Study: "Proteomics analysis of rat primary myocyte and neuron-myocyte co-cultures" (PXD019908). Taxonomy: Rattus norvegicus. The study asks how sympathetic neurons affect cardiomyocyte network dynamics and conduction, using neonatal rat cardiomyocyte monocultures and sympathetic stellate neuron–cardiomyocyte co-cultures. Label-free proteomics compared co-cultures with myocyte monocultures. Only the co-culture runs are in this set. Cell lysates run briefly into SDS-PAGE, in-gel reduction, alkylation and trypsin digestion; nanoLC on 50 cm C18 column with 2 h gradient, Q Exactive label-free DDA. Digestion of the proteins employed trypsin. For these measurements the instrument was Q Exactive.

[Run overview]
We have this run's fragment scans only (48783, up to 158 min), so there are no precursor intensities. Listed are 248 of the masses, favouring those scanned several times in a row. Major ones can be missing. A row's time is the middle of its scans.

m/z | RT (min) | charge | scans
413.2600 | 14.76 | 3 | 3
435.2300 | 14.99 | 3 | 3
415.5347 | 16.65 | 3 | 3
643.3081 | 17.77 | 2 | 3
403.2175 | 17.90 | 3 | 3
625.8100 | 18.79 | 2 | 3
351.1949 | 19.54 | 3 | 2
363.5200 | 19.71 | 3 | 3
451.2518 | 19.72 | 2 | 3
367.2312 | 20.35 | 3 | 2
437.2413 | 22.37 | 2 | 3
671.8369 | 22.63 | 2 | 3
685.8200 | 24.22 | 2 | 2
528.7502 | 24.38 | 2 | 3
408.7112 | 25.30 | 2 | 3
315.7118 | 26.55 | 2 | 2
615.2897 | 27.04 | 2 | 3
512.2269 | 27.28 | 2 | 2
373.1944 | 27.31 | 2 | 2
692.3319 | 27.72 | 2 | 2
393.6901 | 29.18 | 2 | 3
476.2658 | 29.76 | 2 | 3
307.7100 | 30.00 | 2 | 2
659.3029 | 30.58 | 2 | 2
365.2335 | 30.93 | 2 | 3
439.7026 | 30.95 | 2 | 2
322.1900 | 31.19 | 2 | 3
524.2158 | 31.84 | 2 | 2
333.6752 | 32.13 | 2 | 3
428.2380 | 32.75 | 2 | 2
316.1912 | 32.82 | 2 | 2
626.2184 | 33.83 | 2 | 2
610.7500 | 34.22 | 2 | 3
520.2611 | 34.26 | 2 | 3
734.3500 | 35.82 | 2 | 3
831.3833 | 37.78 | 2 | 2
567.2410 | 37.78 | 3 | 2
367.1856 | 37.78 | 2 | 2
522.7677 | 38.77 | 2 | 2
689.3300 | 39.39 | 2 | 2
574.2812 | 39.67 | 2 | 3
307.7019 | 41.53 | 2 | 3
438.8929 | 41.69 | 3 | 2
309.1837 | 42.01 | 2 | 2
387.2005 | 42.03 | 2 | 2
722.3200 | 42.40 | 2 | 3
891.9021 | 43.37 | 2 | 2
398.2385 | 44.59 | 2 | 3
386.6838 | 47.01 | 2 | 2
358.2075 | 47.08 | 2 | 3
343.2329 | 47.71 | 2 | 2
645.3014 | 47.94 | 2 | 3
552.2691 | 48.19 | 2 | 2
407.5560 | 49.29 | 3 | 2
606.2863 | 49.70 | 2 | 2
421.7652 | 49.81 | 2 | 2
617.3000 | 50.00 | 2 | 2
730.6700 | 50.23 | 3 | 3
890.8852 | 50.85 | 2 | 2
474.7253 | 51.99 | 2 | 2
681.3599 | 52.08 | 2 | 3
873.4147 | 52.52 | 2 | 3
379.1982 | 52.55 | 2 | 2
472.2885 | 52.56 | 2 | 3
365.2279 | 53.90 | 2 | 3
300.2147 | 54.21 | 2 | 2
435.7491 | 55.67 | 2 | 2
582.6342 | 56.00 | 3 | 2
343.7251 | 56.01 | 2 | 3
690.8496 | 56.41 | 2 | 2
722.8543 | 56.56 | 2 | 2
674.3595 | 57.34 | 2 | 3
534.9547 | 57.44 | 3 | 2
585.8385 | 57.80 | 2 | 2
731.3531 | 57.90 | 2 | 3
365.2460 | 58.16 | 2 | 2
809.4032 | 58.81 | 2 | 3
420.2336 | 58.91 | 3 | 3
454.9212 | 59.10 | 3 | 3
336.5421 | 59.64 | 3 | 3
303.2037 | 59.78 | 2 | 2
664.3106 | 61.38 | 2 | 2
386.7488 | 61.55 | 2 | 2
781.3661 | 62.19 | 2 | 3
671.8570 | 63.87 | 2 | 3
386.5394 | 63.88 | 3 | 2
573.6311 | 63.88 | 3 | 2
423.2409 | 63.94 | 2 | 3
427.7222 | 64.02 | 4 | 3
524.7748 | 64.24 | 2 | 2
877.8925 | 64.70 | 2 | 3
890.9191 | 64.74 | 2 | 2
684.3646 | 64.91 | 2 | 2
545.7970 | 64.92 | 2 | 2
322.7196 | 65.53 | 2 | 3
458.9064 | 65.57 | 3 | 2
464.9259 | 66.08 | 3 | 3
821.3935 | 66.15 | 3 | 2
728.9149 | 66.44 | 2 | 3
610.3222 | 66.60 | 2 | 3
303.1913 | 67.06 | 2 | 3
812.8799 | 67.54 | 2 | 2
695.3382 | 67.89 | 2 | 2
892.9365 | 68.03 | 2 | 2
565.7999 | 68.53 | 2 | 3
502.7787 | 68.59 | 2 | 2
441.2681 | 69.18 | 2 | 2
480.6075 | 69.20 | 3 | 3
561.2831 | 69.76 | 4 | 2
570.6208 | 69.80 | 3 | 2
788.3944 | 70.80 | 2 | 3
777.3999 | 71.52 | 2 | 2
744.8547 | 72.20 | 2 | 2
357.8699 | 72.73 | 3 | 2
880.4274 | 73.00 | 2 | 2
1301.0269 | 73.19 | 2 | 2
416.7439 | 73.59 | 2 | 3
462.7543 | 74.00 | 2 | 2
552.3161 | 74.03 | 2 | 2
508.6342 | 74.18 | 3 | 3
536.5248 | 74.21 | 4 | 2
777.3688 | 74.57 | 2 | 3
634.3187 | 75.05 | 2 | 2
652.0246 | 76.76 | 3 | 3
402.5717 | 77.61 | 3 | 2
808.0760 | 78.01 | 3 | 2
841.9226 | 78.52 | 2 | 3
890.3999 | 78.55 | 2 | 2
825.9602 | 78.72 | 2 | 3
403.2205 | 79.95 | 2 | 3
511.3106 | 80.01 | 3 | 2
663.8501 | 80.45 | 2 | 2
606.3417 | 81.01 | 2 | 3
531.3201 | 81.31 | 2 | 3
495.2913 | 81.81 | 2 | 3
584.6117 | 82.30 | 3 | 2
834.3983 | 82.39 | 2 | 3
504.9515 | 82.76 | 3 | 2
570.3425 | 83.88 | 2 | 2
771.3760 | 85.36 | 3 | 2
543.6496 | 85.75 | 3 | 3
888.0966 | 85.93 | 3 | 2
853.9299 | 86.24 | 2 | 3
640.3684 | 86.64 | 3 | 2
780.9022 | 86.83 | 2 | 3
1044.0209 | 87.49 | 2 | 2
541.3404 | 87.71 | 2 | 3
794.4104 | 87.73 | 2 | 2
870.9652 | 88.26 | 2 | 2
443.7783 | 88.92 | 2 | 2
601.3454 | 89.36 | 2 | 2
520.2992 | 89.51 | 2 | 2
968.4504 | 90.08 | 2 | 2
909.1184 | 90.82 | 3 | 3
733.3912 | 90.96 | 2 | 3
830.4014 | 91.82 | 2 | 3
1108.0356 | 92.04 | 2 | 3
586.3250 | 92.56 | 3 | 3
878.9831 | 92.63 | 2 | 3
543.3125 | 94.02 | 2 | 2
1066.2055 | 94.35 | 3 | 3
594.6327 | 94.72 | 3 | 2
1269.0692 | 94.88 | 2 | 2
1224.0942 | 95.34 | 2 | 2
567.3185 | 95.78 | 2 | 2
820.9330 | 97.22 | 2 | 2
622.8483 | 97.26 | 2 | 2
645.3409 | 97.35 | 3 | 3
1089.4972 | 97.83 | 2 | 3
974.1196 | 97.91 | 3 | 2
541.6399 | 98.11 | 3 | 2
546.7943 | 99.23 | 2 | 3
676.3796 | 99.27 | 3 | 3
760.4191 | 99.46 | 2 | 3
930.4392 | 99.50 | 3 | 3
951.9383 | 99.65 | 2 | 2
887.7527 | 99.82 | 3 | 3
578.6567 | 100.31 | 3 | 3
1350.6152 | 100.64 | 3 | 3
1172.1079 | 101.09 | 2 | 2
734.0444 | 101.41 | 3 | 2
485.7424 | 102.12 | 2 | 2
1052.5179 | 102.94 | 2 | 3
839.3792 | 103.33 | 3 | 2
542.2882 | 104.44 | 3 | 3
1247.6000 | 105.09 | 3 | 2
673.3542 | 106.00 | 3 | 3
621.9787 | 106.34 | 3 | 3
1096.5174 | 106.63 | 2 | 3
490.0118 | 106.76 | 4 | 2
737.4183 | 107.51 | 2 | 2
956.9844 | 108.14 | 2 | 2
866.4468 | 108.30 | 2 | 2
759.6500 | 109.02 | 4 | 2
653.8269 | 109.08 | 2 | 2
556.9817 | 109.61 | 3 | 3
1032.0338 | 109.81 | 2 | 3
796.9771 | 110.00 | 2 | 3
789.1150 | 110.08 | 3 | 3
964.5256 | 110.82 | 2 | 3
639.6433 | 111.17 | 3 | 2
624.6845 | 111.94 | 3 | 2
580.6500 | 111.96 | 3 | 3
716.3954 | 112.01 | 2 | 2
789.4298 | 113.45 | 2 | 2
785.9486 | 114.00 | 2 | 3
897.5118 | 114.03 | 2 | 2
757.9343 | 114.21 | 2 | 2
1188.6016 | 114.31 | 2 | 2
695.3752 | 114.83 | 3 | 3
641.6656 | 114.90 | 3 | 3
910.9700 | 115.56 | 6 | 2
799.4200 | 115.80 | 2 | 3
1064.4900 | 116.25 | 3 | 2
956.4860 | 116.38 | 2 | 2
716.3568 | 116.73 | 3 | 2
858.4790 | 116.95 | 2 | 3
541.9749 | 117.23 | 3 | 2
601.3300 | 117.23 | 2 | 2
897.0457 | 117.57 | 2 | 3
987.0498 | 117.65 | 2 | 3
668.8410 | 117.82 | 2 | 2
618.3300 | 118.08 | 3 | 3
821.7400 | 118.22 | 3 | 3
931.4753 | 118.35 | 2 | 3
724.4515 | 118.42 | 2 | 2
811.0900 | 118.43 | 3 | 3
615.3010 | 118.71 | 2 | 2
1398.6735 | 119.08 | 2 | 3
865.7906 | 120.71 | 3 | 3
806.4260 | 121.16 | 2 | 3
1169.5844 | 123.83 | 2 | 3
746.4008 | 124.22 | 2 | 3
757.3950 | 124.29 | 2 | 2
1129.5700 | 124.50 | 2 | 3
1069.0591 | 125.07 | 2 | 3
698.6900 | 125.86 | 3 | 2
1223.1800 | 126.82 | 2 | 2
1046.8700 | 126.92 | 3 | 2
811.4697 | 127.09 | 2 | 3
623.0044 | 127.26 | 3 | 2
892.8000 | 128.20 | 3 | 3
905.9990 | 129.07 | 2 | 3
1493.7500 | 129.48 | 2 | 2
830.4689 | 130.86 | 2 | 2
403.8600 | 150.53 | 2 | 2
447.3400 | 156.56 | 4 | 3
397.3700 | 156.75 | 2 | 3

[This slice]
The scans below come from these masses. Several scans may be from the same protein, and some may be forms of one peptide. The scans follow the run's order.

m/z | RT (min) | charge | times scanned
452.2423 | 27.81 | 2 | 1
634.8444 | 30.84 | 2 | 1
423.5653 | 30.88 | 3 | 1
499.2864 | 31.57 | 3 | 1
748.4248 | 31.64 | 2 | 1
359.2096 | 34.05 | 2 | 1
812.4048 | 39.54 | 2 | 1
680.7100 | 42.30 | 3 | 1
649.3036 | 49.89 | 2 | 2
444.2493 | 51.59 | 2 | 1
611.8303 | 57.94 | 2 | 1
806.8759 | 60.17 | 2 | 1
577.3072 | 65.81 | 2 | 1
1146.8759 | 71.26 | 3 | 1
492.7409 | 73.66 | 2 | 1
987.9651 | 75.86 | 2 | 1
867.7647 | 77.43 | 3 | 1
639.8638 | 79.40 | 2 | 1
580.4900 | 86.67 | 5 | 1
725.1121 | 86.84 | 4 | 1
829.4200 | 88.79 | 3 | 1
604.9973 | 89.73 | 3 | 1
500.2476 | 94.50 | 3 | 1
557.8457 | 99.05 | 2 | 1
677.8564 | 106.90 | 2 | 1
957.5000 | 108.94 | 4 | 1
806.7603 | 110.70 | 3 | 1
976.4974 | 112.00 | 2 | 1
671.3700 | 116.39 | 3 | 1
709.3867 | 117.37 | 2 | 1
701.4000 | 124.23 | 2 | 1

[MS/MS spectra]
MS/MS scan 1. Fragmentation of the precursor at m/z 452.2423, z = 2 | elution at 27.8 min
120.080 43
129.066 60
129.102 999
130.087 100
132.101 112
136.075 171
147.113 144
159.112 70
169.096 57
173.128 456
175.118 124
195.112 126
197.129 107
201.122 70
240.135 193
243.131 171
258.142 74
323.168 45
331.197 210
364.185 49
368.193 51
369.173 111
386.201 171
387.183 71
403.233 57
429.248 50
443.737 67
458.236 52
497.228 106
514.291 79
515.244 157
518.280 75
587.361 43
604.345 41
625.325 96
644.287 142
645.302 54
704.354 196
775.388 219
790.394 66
Assignment: KEQEELK
ID confidence: 90%
Runners-up: none
Peaks accounted for:
129.102 → y1-H2O
130.087 → y1-NH3
147.113 → y1
240.135 → b2-H2O
258.142 → b2
368.193 → b3-H2O
369.173 → b3-NH3
386.201 → b3
497.228 → b4-H2O
515.244 → b4
518.280 → y4
644.287 → b5
775.388 → y6

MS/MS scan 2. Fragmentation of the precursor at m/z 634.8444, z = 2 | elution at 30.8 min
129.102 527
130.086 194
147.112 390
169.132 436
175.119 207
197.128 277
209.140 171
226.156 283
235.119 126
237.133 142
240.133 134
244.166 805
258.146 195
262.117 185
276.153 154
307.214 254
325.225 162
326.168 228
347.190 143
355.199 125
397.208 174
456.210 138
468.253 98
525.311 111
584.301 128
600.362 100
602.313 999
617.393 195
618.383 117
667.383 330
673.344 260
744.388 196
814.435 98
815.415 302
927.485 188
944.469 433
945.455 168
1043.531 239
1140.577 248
Assignment: KPVEAAAPGTAEK
ID confidence: 99%
Runners-up: none
Peaks accounted for:
129.102 → y1-H2O
130.086 → y1-NH3
147.112 → y1
169.132 → PV-CO internal
197.128 → PV internal
226.156 → b2
240.133 → AAP internal
258.146 → y2-H2O
276.153 → y2
307.214 → b3-H2O
325.225 → b3
326.168 → PVE internal
347.190 → y3
397.208 → PVEA internal
456.210 → PGTAE internal
525.311 → b5
584.301 → y6-H2O
602.313 → y6
667.383 → b7
673.344 → y7
744.388 → y8
815.415 → y9
944.469 → y10
1043.531 → y11
1140.577 → y12

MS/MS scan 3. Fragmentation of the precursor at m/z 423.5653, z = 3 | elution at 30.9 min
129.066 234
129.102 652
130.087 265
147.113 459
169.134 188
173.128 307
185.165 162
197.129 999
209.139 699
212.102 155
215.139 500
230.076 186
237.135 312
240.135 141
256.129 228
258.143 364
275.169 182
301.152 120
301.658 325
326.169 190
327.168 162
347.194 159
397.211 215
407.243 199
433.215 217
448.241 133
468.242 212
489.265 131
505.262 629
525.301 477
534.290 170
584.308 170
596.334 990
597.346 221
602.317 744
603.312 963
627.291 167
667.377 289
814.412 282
Same neutral mass as scan 2, at another charge and at about the same time. The peaks in common include that scan's b5, b7, y1, y3 and y6.
Assignment: KPVEAAAPGTAEK
ID confidence: 99%
Runners-up: none
Peaks accounted for:
129.102 → y1-H2O
130.087 → y1-NH3
147.113 → y1
240.135 → AAP internal
256.129 → PGT internal
258.143 → y2-H2O
301.658 → y6^2
326.169 → PVE internal
327.168 → APGT internal
347.194 → y3
397.211 → PVEA internal
448.241 → y4
468.242 → PVEAA internal
505.262 → y5
525.301 → b5
584.308 → y6-H2O
596.334 → b6
602.317 → y6
667.377 → b7

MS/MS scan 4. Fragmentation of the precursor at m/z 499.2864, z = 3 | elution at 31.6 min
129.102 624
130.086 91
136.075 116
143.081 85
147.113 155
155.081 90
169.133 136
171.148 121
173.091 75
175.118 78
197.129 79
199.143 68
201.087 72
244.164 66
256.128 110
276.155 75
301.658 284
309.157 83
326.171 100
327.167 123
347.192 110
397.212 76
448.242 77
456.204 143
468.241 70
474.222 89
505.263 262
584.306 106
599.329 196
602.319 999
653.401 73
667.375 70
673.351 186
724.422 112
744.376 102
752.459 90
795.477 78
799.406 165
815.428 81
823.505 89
Compared with scan 2, the neutral mass is about 227.16 Da heavier. Shared peaks include scan 2's y1, y2, y3, y6, y7, y8 and y9. Shifted by that mass: that scan's b5 to 752.459 (b7 here).
Assignment: VKKPVEAAAPGTAEK
ID confidence: 99%
Runners-up: none
Peaks accounted for:
129.102 → y1-H2O
130.086 → y1-NH3
143.081 → AA internal
147.113 → y1
155.081 → PG internal
169.133 → PV-CO internal
173.091 → TA internal
197.129 → PV internal
201.087 → EA internal
256.128 → PGT internal
276.155 → y2
301.658 → y6^2
326.171 → PVE internal
327.167 → APGT internal
347.192 → y3
448.242 → y4
505.263 → y5
584.306 → y6-H2O
602.319 → y6
673.351 → y7
744.376 → y8
752.459 → b7
815.428 → y9
823.505 → b8

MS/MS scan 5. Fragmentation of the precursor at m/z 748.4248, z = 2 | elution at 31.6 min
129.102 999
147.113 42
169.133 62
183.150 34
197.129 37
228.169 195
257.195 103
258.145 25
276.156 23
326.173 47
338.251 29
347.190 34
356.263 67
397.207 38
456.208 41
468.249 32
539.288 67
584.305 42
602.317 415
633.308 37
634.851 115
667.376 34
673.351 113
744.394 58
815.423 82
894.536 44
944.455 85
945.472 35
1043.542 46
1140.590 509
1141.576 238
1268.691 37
The same neutral mass as scan 4, at another charge and at about the same time. Shared peaks include that scan's y1, y2, y3, y6, y7 and y9.
Assignment: VKKPVEAAAPGTAEK
ID confidence: 99%
Runners-up: none
Peaks accounted for:
129.102 → y1-H2O
147.113 → y1
169.133 → PV-CO internal
197.129 → PV internal
228.169 → b2
257.195 → KK internal
258.145 → y2-H2O
276.156 → y2
326.173 → PVE internal
338.251 → b3-H2O
347.190 → y3
356.263 → b3
397.207 → PVEA internal
456.208 → PGTAE internal
584.305 → y6-H2O
602.317 → y6
634.851 → y13^2
673.351 → y7
744.394 → y8
815.423 → y9
894.536 → b9
944.455 → y10
1043.542 → y11
1140.590 → y12
1268.691 → y13

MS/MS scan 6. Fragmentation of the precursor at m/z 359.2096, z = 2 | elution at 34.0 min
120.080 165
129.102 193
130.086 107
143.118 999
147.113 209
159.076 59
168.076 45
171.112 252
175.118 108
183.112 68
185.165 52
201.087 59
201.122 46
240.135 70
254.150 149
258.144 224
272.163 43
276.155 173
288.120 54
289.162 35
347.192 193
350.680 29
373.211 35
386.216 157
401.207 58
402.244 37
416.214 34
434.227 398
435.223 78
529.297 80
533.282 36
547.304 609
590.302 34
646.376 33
Assignment: AVLSAEK
ID confidence: 99%
Runners-up: none
Peaks accounted for:
129.102 → y1-H2O
130.086 → y1-NH3
143.118 → a2
147.113 → y1
159.076 → SA internal
171.112 → b2
183.112 → LS-H2O internal
201.087 → AE internal
201.122 → LS internal
254.150 → LSA-H2O internal
258.144 → y2-H2O
272.163 → LSA internal
276.155 → y2
288.120 → SAE internal
347.192 → y3
416.214 → y4-H2O
434.227 → y4
529.297 → y5-H2O
547.304 → y5
646.376 → y6

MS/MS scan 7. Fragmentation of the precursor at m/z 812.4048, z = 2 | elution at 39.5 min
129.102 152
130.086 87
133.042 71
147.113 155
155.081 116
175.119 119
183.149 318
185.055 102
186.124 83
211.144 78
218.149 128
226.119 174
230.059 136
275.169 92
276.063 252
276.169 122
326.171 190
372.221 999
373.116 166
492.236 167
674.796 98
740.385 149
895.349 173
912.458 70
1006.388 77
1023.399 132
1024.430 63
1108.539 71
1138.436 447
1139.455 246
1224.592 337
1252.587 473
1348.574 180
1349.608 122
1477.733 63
Assignment: QQDPAHPRGHQPQK
ID confidence: 35%
Runners-up: C[Carbamidomethyl]DLSLM[Oxidation]LKEAQTAK (confidence 20%)
More than one peptide fits the precursor and some of the fragments.
Peaks accounted for (best match):
129.102 → y1-H2O
130.086 → y1-NH3
147.113 → y1
275.169 → y2
372.221 → y3
912.458 → b8-H2O
1224.592 → a11
1252.587 → b11
1477.733 → b13

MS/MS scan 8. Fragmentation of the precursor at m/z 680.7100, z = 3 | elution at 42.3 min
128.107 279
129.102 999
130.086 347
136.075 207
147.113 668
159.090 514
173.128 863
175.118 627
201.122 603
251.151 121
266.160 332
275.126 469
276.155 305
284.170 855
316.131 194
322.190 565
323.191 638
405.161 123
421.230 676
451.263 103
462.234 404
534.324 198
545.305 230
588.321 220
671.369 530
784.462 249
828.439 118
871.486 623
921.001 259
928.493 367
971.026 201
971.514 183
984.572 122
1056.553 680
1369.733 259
Assignment: VTSTRPQSAQISIHIHHK
ID confidence: 90%
Runners-up: none
Peaks accounted for:
129.102 → y1-H2O
130.086 → y1-NH3
147.113 → y1
173.128 → a2
201.122 → b2
251.151 → IH internal
266.160 → y2-H2O
275.126 → HH internal
284.170 → y2
421.230 → y3
451.263 → ISIH internal
534.324 → y4
545.305 → b5
671.369 → y5
784.462 → y6
871.486 → y7
928.493 → b9
971.026 → y17^2
984.572 → y8
1056.553 → b10
1369.733 → b13

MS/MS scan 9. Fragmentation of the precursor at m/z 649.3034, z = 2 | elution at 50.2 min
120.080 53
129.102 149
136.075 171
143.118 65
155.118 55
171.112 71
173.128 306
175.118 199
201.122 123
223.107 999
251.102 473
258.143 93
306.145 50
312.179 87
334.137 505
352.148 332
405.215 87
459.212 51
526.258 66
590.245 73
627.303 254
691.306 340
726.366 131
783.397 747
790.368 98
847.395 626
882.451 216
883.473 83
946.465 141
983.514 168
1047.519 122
Assignment: SYTVGVTMM[Oxidation]HR
ID confidence: 90%
Runners-up: SYTVGVTM[Oxidation]MHR (confidence 10%)
The peaks do not settle the modification site.
Peaks accounted for (best match):
136.075 → immonium Y
173.128 → TV-CO internal
175.118 → y1
201.122 → TV internal
223.107 → a2
251.102 → b2
258.143 → TVG internal
312.179 → y2
334.137 → b3-H2O
352.148 → b3
459.212 → y3
526.258 → y4-CH4SO
590.245 → y4
627.303 → y5-CH4SO
691.306 → y5
726.366 → y6-CH4SO
790.368 → y6
847.395 → y7
946.465 → y8
1047.519 → y9

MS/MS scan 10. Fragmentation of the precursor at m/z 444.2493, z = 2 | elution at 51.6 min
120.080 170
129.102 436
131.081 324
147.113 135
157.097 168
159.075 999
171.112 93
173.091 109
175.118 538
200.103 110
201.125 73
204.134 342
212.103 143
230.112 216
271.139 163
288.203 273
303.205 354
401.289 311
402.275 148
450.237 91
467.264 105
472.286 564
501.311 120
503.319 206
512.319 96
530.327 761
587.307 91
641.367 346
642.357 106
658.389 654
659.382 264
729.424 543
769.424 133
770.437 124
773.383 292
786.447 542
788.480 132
Assignment: TQQEILR
ID confidence: 99%
Runners-up: none
Peaks accounted for:
175.118 → y1
212.103 → b2-H2O
230.112 → b2
288.203 → y2
401.289 → y3
512.319 → y4-H2O
530.327 → y4
641.367 → y5-NH3
658.389 → y5
769.424 → y6-NH3
786.447 → y6

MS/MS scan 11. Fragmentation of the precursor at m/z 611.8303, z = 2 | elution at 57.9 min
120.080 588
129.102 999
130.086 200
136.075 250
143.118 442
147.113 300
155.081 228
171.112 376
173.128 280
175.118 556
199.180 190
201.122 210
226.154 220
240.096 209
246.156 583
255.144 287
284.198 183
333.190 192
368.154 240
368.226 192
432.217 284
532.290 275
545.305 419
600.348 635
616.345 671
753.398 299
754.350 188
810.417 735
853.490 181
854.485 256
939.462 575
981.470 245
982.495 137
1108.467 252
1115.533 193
Assignment: GLLEGHALGEAR
ID confidence: 99%
Runners-up: none
Peaks accounted for:
143.118 → a2
171.112 → b2
175.118 → y1
246.156 → y2
284.198 → b3
432.217 → y4
545.305 → y5
616.345 → y6
753.398 → y7
810.417 → y8
939.462 → y9

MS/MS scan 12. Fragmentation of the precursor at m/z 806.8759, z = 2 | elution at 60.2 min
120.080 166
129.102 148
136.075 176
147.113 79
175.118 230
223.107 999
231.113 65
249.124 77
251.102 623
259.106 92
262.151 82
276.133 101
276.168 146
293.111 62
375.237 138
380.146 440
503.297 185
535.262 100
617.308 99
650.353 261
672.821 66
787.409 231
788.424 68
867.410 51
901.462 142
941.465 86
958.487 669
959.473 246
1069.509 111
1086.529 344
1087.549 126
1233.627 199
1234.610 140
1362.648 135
Assignment: SYEFQGNHFQVTR
ID confidence: 99%
Runners-up: none
Peaks accounted for:
120.080 → immonium F
136.075 → immonium Y
175.118 → y1
223.107 → a2
251.102 → b2
276.133 → FQ internal
276.168 → y2
293.111 → YE internal
375.237 → y3
380.146 → b3
503.297 → y4
535.262 → y9-NH3^2
617.308 → y10^2
650.353 → y5
672.821 → y11-H2O^2
787.409 → y6
901.462 → y7
941.465 → y8-NH3
958.487 → y8
1069.509 → y9-NH3
1086.529 → y9
1233.627 → y10
1362.648 → y11

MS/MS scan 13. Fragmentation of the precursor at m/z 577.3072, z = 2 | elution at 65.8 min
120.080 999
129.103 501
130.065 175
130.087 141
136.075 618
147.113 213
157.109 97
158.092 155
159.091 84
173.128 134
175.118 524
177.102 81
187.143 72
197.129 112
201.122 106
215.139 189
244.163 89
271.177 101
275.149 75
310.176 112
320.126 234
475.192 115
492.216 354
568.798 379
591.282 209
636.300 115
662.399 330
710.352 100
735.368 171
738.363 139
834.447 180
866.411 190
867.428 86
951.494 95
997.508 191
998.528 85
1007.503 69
Assignment: RYGDVFQIR
ID confidence: 99%
Runners-up: none
Peaks accounted for:
120.080 → immonium F
136.075 → immonium Y
157.109 → y1-H2O
158.092 → y1-NH3
175.118 → y1
271.177 → y2-NH3
475.192 → b4-NH3
492.216 → b4
568.798 → parent-NH3^2
591.282 → b5
662.399 → y5
738.363 → b6
834.447 → y7
866.411 → b7
997.508 → y8

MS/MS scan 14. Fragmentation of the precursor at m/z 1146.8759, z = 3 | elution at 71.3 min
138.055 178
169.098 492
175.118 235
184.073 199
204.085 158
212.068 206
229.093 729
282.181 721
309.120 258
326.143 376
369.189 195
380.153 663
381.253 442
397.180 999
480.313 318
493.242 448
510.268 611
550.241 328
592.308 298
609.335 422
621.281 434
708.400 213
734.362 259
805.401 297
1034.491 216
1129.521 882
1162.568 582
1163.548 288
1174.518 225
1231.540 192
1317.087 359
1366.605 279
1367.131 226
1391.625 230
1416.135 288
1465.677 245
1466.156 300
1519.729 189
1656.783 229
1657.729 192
Assignment: NNPAIVVVGNNGQINYDHQNDGATQALASC[Carbamidomethyl]QR
ID confidence: 90%
Runners-up: none
Peaks accounted for:
169.098 → PA internal
175.118 → y1
212.068 → b2-NH3
229.093 → b2
282.181 → PAI internal
309.120 → b3-NH3
326.143 → b3
369.189 → a4
380.153 → b4-NH3
381.253 → PAIV internal
397.180 → b4
493.242 → b5-NH3
510.268 → b5
550.241 → y4
592.308 → b6-NH3
609.335 → b6
621.281 → y5
708.400 → b7
734.362 → y6
805.401 → y7
1034.491 → y9
1162.568 → y11
1391.625 → y13
1656.783 → y15

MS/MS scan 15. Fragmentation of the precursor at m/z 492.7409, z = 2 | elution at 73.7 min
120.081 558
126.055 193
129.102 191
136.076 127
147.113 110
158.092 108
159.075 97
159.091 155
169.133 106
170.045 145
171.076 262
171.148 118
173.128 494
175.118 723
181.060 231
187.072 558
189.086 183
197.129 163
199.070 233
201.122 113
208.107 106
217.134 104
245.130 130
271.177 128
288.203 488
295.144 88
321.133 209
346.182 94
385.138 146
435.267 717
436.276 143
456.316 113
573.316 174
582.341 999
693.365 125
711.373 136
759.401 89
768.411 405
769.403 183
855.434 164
Assignment: ESGEFFLR
ID confidence: 99%
Runners-up: none
Peaks accounted for:
120.081 → immonium F
158.092 → y1-NH3
159.075 → GE-CO internal
175.118 → y1
187.072 → GE internal
189.086 → a2
199.070 → b2-H2O
271.177 → y2-NH3
288.203 → y2
295.144 → FF internal
385.138 → b4-H2O
435.267 → y3
582.341 → y4
693.365 → y5-H2O
711.373 → y5
768.411 → y6
855.434 → y7

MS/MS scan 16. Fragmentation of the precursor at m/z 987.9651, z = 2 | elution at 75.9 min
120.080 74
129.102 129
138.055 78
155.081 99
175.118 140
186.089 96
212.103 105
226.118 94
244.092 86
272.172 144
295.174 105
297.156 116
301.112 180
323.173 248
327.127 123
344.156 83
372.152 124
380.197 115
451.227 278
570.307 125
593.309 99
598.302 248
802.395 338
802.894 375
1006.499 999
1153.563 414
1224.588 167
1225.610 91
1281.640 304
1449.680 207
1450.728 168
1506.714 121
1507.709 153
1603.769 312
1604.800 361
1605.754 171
Assignment: GGADAPGPAGAFPSSAASFSPR
ID confidence: 99%
Runners-up: none
Peaks accounted for:
120.080 → immonium F
155.081 → PG internal
175.118 → y1
186.089 → b3
226.118 → APG internal
244.092 → GAD internal
272.172 → y2
297.156 → PAGA internal
301.112 → b4
323.173 → APGP internal
344.156 → a5
372.152 → b5
451.227 → PGPAGA internal
593.309 → y5
802.395 → y17^2
802.894 → y17^2 iso1
1006.499 → y10
1153.563 → y11
1224.588 → y12
1281.640 → y13
1506.714 → y16
1507.709 → y16 iso1
1603.769 → y17

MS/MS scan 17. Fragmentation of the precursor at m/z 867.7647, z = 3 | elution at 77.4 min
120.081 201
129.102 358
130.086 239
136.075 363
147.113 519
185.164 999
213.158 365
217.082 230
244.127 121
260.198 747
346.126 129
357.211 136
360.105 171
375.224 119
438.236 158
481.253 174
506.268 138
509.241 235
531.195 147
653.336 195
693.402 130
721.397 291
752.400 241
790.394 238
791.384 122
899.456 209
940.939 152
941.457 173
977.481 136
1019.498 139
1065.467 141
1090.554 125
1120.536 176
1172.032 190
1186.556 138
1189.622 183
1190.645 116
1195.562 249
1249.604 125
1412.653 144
Assignment: LVSGVQHPGSAGVYETTQHFMDIK
ID confidence: 99%
Runners-up: none
Peaks accounted for:
120.081 → immonium F
129.102 → y1-H2O
130.086 → y1-NH3
136.075 → immonium Y
147.113 → y1
185.164 → a2
213.158 → b2
244.127 → VSG internal
260.198 → y2
357.211 → b4
375.224 → y3
438.236 → b9^2
506.268 → y4
653.336 → y5
693.402 → a7
721.397 → b7
790.394 → y6
940.939 → y17^2
1019.498 → y8
1090.554 → b12
1120.536 → y9
1186.556 → y22-NH3^2
1189.622 → b13
1249.604 → y10
1412.653 → y11

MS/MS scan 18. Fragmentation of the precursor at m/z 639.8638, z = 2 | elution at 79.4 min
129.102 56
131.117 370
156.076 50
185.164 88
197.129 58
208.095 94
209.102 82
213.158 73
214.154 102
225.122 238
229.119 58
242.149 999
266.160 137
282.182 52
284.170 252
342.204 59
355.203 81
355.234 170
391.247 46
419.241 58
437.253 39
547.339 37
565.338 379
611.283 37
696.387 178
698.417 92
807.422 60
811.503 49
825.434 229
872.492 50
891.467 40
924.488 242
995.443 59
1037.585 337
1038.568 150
Assignment: LQLVEMPLAHK
ID confidence: 99%
Runners-up: none
Peaks accounted for:
129.102 → y1-H2O
185.164 → LV-CO internal
209.102 → AH internal
213.158 → LV internal
214.154 → a2
225.122 → b2-NH3
229.119 → VE internal
242.149 → b2
266.160 → y2-H2O
282.182 → PLA internal
284.170 → y2
342.204 → LVE internal
355.203 → y3
355.234 → b3
419.241 → PLAH internal
565.338 → y5
696.387 → y6
807.422 → y7-H2O
825.434 → y7
924.488 → y8
1037.585 → y9

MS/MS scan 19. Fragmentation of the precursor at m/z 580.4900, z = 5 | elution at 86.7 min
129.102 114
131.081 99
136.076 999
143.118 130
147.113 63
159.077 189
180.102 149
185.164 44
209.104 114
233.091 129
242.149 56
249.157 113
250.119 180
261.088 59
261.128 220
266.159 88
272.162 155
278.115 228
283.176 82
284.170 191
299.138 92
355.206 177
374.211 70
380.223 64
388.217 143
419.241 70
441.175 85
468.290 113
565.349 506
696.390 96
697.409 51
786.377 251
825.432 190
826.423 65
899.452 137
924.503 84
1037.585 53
Assignment: TGLYNYYDDEKEKLQLVEMPLAHK isolated at M+1
ID confidence: 45%
Runners-up: TGLYN[Deamidated]YYDDEKEKLQLVEMPLAHK (confidence 35%); TGLYNYYDDEKEKLQ[Deamidated]LVEMPLAHK (confidence 10%)
A deamidated peptide is hard to tell from a heavier isotope of the unmodified one.
Peaks accounted for (best match):
129.102 → y1-H2O
131.081 → a2
136.076 → immonium Y
147.113 → y1
159.077 → b2
209.104 → AH internal
242.149 → LQ internal
250.119 → YN-CO internal
272.162 → b3
278.115 → YN internal
283.176 → y5^2
284.170 → y2
355.206 → y3
419.241 → PLAH internal
468.290 → y4
565.349 → y5
696.390 → y6
825.432 → y7
924.503 → y8
1037.585 → y9

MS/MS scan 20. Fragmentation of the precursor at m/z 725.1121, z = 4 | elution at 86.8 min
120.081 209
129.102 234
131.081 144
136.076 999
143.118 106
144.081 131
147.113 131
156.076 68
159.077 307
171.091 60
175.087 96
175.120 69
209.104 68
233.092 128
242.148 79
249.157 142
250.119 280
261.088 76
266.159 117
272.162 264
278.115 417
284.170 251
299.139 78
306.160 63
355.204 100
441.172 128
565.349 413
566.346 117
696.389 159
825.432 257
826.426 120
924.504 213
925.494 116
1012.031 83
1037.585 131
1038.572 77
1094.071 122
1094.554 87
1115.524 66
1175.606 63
Relative to scan 18, this peptide measures about 1618.71 Da heavier. The peaks in common include scan 18's y2, y3, y5, y6, y7, y8 and y9.
Assignment: TGLYNYYDDEKEKLQLVEMPLAHK
ID confidence: 90%
Runners-up: none
Peaks accounted for:
129.102 → y1-H2O
131.081 → a2
136.076 → immonium Y
147.113 → y1
159.077 → b2
209.104 → AH internal
250.119 → YN-CO internal
272.162 → b3
278.115 → YN internal
284.170 → y2
355.204 → y3
565.349 → y5
696.389 → y6
825.432 → y7
924.504 → y8
1012.031 → y17^2
1037.585 → y9

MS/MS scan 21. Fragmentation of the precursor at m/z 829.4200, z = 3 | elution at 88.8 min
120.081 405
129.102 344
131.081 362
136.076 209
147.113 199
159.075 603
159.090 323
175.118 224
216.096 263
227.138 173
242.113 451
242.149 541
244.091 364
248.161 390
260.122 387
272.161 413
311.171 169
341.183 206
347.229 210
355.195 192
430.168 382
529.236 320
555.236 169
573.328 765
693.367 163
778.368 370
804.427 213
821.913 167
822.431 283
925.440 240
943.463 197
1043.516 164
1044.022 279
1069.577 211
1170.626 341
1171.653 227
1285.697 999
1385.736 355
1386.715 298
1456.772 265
Assignment: SALQSINEWASQ[Ammonia-loss]TTDGKLPEVTK
ID confidence: 30%
Runners-up: none
Peaks accounted for:
129.102 → y1-H2O
131.081 → a2
147.113 → y1
159.075 → b2
159.090 → immonium W
248.161 → y2
272.161 → b3
347.229 → y3
573.328 → y5
1044.022 → y19^2
1069.577 → y10-H2O
1170.626 → y11-H2O
1386.715 → y13

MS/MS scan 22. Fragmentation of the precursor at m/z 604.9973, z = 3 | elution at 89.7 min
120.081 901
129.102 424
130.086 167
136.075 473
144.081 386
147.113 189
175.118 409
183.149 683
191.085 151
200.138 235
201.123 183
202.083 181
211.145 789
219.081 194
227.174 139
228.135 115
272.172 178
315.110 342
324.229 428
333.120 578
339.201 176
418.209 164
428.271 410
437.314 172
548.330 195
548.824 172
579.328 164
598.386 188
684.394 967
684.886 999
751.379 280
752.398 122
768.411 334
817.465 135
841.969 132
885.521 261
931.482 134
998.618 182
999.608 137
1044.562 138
Assignment: MSNIPLLLYPQDRPR
ID confidence: 99%
Runners-up: none
Peaks accounted for:
136.075 → immonium Y
175.118 → y1
191.085 → a2
219.081 → b2
272.172 → y2
315.110 → b3-H2O
324.229 → IPL internal
333.120 → b3
428.271 → y3
437.314 → IPLL internal
579.328 → y9^2
684.394 → y11^2
751.379 → y6-NH3
752.398 → b7-NH3
768.411 → y6
931.482 → y7
1044.562 → y8

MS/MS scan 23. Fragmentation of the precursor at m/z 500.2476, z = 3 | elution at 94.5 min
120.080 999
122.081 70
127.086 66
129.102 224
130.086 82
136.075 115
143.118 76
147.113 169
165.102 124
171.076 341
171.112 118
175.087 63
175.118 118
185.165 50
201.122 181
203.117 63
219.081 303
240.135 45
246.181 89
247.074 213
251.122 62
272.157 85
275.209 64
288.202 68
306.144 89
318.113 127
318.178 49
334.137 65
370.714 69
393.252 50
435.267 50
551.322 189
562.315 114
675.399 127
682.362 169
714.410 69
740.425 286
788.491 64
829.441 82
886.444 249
Assignment: DMMDAFILSAEKK
ID confidence: 99%
Runners-up: none
Peaks accounted for:
120.080 → immonium F
129.102 → y1-H2O
130.086 → y1-NH3
147.113 → y1
219.081 → a2
247.074 → b2
275.209 → y2
318.113 → MDA internal
334.137 → DAF internal
562.315 → y5
675.399 → y6
788.491 → y7
Likely co-fragmented peptide: LGFMSAFVK, charge 2, m/z 500.27; its peaks: b2 171.112, y2 246.181, y3 393.252, y5 551.322, y6 682.362, y8 886.444

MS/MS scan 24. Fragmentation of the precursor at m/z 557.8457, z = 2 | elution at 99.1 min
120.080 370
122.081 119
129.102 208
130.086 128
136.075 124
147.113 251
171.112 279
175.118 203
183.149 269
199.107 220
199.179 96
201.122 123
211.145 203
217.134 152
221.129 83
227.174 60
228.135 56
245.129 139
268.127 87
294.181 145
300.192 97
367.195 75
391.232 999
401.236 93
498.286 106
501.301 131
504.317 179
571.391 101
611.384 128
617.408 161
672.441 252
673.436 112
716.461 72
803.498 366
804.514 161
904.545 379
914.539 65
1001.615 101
Assignment: LPTSVLLPFK
ID confidence: 99%
Runners-up: none
Peaks accounted for:
120.080 → immonium F
129.102 → y1-H2O
130.086 → y1-NH3
147.113 → y1
171.112 → PT-CO internal
183.149 → a2
199.107 → PT internal
199.179 → LL-CO internal
211.145 → b2
217.134 → PF-CO internal
227.174 → LL internal
245.129 → PF internal
294.181 → y2
300.192 → SVL internal
391.232 → y3
401.236 → TSVL internal
498.286 → b5
501.301 → y9^2
504.317 → y4
611.384 → b6
617.408 → y5
716.461 → y6
803.498 → y7
904.545 → y8
1001.615 → y9

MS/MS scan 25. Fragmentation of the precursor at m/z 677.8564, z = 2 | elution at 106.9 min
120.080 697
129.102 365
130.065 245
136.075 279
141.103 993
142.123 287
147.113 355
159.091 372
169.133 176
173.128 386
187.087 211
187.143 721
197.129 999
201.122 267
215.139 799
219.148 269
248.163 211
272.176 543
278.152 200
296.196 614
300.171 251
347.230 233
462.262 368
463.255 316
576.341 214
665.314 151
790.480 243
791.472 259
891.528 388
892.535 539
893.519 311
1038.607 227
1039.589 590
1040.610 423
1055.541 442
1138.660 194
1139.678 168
Assignment: no reliable match

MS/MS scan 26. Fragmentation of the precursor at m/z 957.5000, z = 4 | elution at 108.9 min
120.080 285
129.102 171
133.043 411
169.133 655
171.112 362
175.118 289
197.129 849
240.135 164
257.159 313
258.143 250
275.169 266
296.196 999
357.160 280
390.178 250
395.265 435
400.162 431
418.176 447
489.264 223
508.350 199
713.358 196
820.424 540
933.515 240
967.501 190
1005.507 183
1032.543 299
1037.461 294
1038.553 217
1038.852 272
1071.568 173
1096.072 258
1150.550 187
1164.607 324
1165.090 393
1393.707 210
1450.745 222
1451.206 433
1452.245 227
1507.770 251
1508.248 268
Assignment: LGSC[Carbamidomethyl]PVVVLNGESAIHQALVQQGGVFADRPPFASFR isolated at M+3
ID confidence: 40%
Runners-up: LGSC[Carbamidomethyl]PVVVLN[Deamidated]GESAIHQALVQQGGVFADRPPFASFR isolated at M+2 (confidence 15%)
A deamidated peptide is hard to tell from a heavier isotope of the unmodified one.
Peaks accounted for (best match):
120.080 → immonium F
133.043 → immonium C(cam)
171.112 → b2
175.118 → y1
240.135 → b3-H2O
258.143 → b3
296.196 → PVV internal
390.178 → a4
395.265 → PVVV internal
400.162 → b4-H2O
418.176 → b4
489.264 → y8^2
508.350 → PVVVL internal
713.358 → b7
1096.072 → y20^2
1164.607 → y21^2

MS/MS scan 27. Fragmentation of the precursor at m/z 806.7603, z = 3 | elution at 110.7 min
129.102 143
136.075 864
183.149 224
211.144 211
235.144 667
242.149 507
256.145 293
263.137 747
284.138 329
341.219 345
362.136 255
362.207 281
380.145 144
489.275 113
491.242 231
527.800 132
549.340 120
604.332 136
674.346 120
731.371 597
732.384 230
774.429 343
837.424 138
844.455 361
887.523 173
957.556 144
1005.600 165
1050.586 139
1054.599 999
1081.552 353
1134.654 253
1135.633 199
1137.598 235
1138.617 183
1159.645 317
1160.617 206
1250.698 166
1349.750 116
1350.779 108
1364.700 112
Assignment: KPWSSPPGPFPWPLIGNAASVGR
ID confidence: 90%
Runners-up: none
Peaks accounted for:
489.275 → y5
527.800 → y11^2
674.346 → y7
731.371 → y8
837.424 → b8
844.455 → y9
957.556 → y10
1054.599 → y11
1081.552 → b10
1364.700 → b12

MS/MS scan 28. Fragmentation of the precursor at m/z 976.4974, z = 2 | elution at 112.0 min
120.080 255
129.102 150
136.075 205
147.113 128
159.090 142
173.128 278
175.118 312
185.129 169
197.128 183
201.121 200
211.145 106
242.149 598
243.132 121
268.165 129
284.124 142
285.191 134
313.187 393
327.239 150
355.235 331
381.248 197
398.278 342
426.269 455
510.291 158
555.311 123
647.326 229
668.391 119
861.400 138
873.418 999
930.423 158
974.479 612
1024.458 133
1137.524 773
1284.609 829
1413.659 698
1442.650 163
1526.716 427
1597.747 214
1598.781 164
Assignment: AGLLALEFYTPETANWR
ID confidence: 99%
Runners-up: none
Peaks accounted for:
120.080 → immonium F
136.075 → immonium Y
159.090 → immonium W
175.118 → y1
185.129 → LA internal
242.149 → b3
243.132 → LE internal
327.239 → a4
355.235 → b4
426.269 → b5
647.326 → y5
668.391 → b7
873.418 → y7
974.479 → y8
1137.524 → y9
1284.609 → y10
1413.659 → y11
1526.716 → y12
1597.747 → y13

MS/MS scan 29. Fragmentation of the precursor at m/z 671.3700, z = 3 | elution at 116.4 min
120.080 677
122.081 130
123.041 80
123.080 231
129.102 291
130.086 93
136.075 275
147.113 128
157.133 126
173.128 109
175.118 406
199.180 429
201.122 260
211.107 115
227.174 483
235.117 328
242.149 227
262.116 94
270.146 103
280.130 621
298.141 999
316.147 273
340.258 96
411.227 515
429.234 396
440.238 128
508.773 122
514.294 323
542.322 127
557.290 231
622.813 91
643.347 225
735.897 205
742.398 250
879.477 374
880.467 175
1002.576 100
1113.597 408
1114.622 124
Assignment: [Formyl]-LSSLIILMPHHVEPLER
ID confidence: 90%
Runners-up: none
Peaks accounted for:
175.118 → y1
199.180 → LI-CO internal
201.122 → a2
211.107 → b2-H2O
227.174 → LI internal
235.117 → PH internal
298.141 → b3-H2O
316.147 → b3
340.258 → LII internal
411.227 → b4-H2O
429.234 → b4
440.238 → y7^2
508.773 → y8^2
514.294 → y4
542.322 → b5
557.290 → y9^2
622.813 → y10^2
643.347 → y5
735.897 → y12^2
742.398 → y6
879.477 → y7
1113.597 → y9

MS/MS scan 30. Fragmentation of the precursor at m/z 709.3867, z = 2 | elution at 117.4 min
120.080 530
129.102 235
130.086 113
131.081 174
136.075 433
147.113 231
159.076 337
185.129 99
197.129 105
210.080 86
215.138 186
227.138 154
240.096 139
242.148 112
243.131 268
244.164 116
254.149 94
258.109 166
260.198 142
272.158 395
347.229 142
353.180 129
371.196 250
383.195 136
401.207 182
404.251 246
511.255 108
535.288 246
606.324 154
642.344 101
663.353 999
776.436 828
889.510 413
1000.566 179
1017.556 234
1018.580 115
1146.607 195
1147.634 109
Assignment: SALEQLLGAMGSLK
ID confidence: 99%
Runners-up: none
Peaks accounted for:
129.102 → y1-H2O
130.086 → y1-NH3
131.081 → a2
147.113 → y1
159.076 → b2
185.129 → AL internal
215.138 → LE-CO internal
240.096 → EQ-H2O internal
242.148 → QL internal
243.131 → LE internal
244.164 → a3
254.149 → b3-H2O
258.109 → EQ internal
260.198 → y2
272.158 → b3
347.229 → y3
383.195 → b4-H2O
401.207 → b4
404.251 → y4
511.255 → b5-H2O
535.288 → y5
606.324 → y6
642.344 → b6
663.353 → y7
776.436 → y8
889.510 → y9
1000.566 → y10-NH3
1017.556 → y10
1146.607 → y11

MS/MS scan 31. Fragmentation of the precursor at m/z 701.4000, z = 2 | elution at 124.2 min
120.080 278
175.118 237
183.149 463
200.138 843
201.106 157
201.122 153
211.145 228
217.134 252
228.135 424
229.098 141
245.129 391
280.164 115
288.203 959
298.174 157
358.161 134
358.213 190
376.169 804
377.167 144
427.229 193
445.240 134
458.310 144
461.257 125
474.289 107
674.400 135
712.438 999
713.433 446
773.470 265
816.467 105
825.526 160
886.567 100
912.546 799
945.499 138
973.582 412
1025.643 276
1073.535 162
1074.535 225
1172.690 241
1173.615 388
Assignment: MPFISIPVLDIR isolated at M+1
ID confidence: 99%
Runners-up: none
Peaks accounted for:
120.080 → immonium F
175.118 → y1
183.149 → IP-CO internal
201.106 → a2
201.122 → IS internal
211.145 → IP internal
217.134 → PF-CO internal
229.098 → b2
245.129 → PF internal
280.164 → SIP-H2O internal
288.203 → y2
298.174 → SIP internal
358.161 → b3-H2O
358.213 → PFI internal
376.169 → b3
712.438 → y6
825.526 → y7
912.546 → y8
1025.643 → y9
1172.690 → y10

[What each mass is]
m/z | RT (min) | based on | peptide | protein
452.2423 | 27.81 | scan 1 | KEQEELK | U2surp
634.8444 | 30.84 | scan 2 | KPVEAAAPGTAEK | Serpinh1
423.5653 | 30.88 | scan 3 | KPVEAAAPGTAEK | Serpinh1
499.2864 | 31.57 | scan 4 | VKKPVEAAAPGTAEK | Serpinh1
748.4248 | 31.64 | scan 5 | VKKPVEAAAPGTAEK | Serpinh1
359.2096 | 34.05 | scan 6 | AVLSAEK | Serpinh1 (or a close relative)
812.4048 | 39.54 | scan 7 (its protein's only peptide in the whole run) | QQDPAHPRGHQPQK (only a guess) | Xrcc1, if the peptide is right (rests on one peptide)
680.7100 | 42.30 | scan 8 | VTSTRPQSAQISIHIHHK | Tmem176b
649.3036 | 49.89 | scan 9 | SYTVGVTMM[Oxidation]HR (site uncertain) | Serpinh1
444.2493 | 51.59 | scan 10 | TQQEILR | a variant or close relative of Lman1
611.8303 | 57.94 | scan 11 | GLLEGHALGEAR | Cyp1b1
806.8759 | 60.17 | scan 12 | SYEFQGNHFQVTR | Dpp3
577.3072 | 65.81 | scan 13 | RYGDVFQIR | Cyp1b1
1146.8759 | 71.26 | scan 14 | NNPAIVVVGNNGQINYDHQNDGATQALASC[Carbamidomethyl]QR | Lman1
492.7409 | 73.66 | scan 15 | ESGEFFLR | Col15a1
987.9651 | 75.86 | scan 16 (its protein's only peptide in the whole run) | GGADAPGPAGAFPSSAASFSPR | Gas1 (rests on one peptide)
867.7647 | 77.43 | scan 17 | LVSGVQHPGSAGVYETTQHFMDIK | Lman1
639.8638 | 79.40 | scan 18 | LQLVEMPLAHK | Serpinh1
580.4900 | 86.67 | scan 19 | TGLYNYYDDEKEKLQLVEMPLAHK isolated at M+1 (uncertain) | Serpinh1
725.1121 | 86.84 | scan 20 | TGLYNYYDDEKEKLQLVEMPLAHK | Serpinh1
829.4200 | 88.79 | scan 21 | SALQSINEWASQ[Ammonia-loss]TTDGKLPEVTK (only a guess) | Serpinh1, if the peptide is right
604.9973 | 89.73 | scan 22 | MSNIPLLLYPQDRPR | Psap
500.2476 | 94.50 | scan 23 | DMMDAFILSAEKK | Cyp1b1
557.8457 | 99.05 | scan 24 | LPTSVLLPFK | Mms19
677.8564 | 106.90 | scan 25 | unlabelled | -
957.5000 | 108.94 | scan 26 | LGSC[Carbamidomethyl]PVVVLNGESAIHQALVQQGGVFADRPPFASFR isolated at M+3 (only a guess) | Cyp1b1, if the peptide is right
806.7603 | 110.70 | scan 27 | KPWSSPPGPFPWPLIGNAASVGR | Cyp1b1
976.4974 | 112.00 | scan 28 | AGLLALEFYTPETANWR | Dpp3
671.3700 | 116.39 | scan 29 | [Formyl]-LSSLIILMPHHVEPLER | Serpinh1
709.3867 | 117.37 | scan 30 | SALEQLLGAMGSLK | Tmem176b
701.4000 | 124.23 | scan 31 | MPFISIPVLDIR isolated at M+1 | Reck

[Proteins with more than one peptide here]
- Scans 2, 3, 4, 5, 6, 9, 18, 19, 20 and 29: 7 peptides of Serpin H1 (Serpinh1, P29457). These scans cover residues 20-34, 94-100 and 228-279 of its 417 residues. 1 of the peptides could also come from a close relative. Scan 21 may belong here too.
- Scans 8 and 30: 2 peptides of Transmembrane protein 176B (Tmem176b, Q925D4). These scans cover residues 13-44 of its 263 residues.
- Scans 10, 14 and 17: 3 peptides of Protein ERGIC-53 (Lman1, Q62902) or of its close relatives.
- Scans 11, 13, 23 and 27: 4 peptides of Cytochrome P450 1B1 (Cyp1b1, Q64678). These scans cover residues 46-68, 80-88, 164-175 and 291-303 of its 543 residues. Scan 26 may belong here too.
- Scans 12 and 28: 2 peptides of Dipeptidyl peptidase 3 (Dpp3, O55096). These scans cover residues 236-248 and 549-565 of its 738 residues.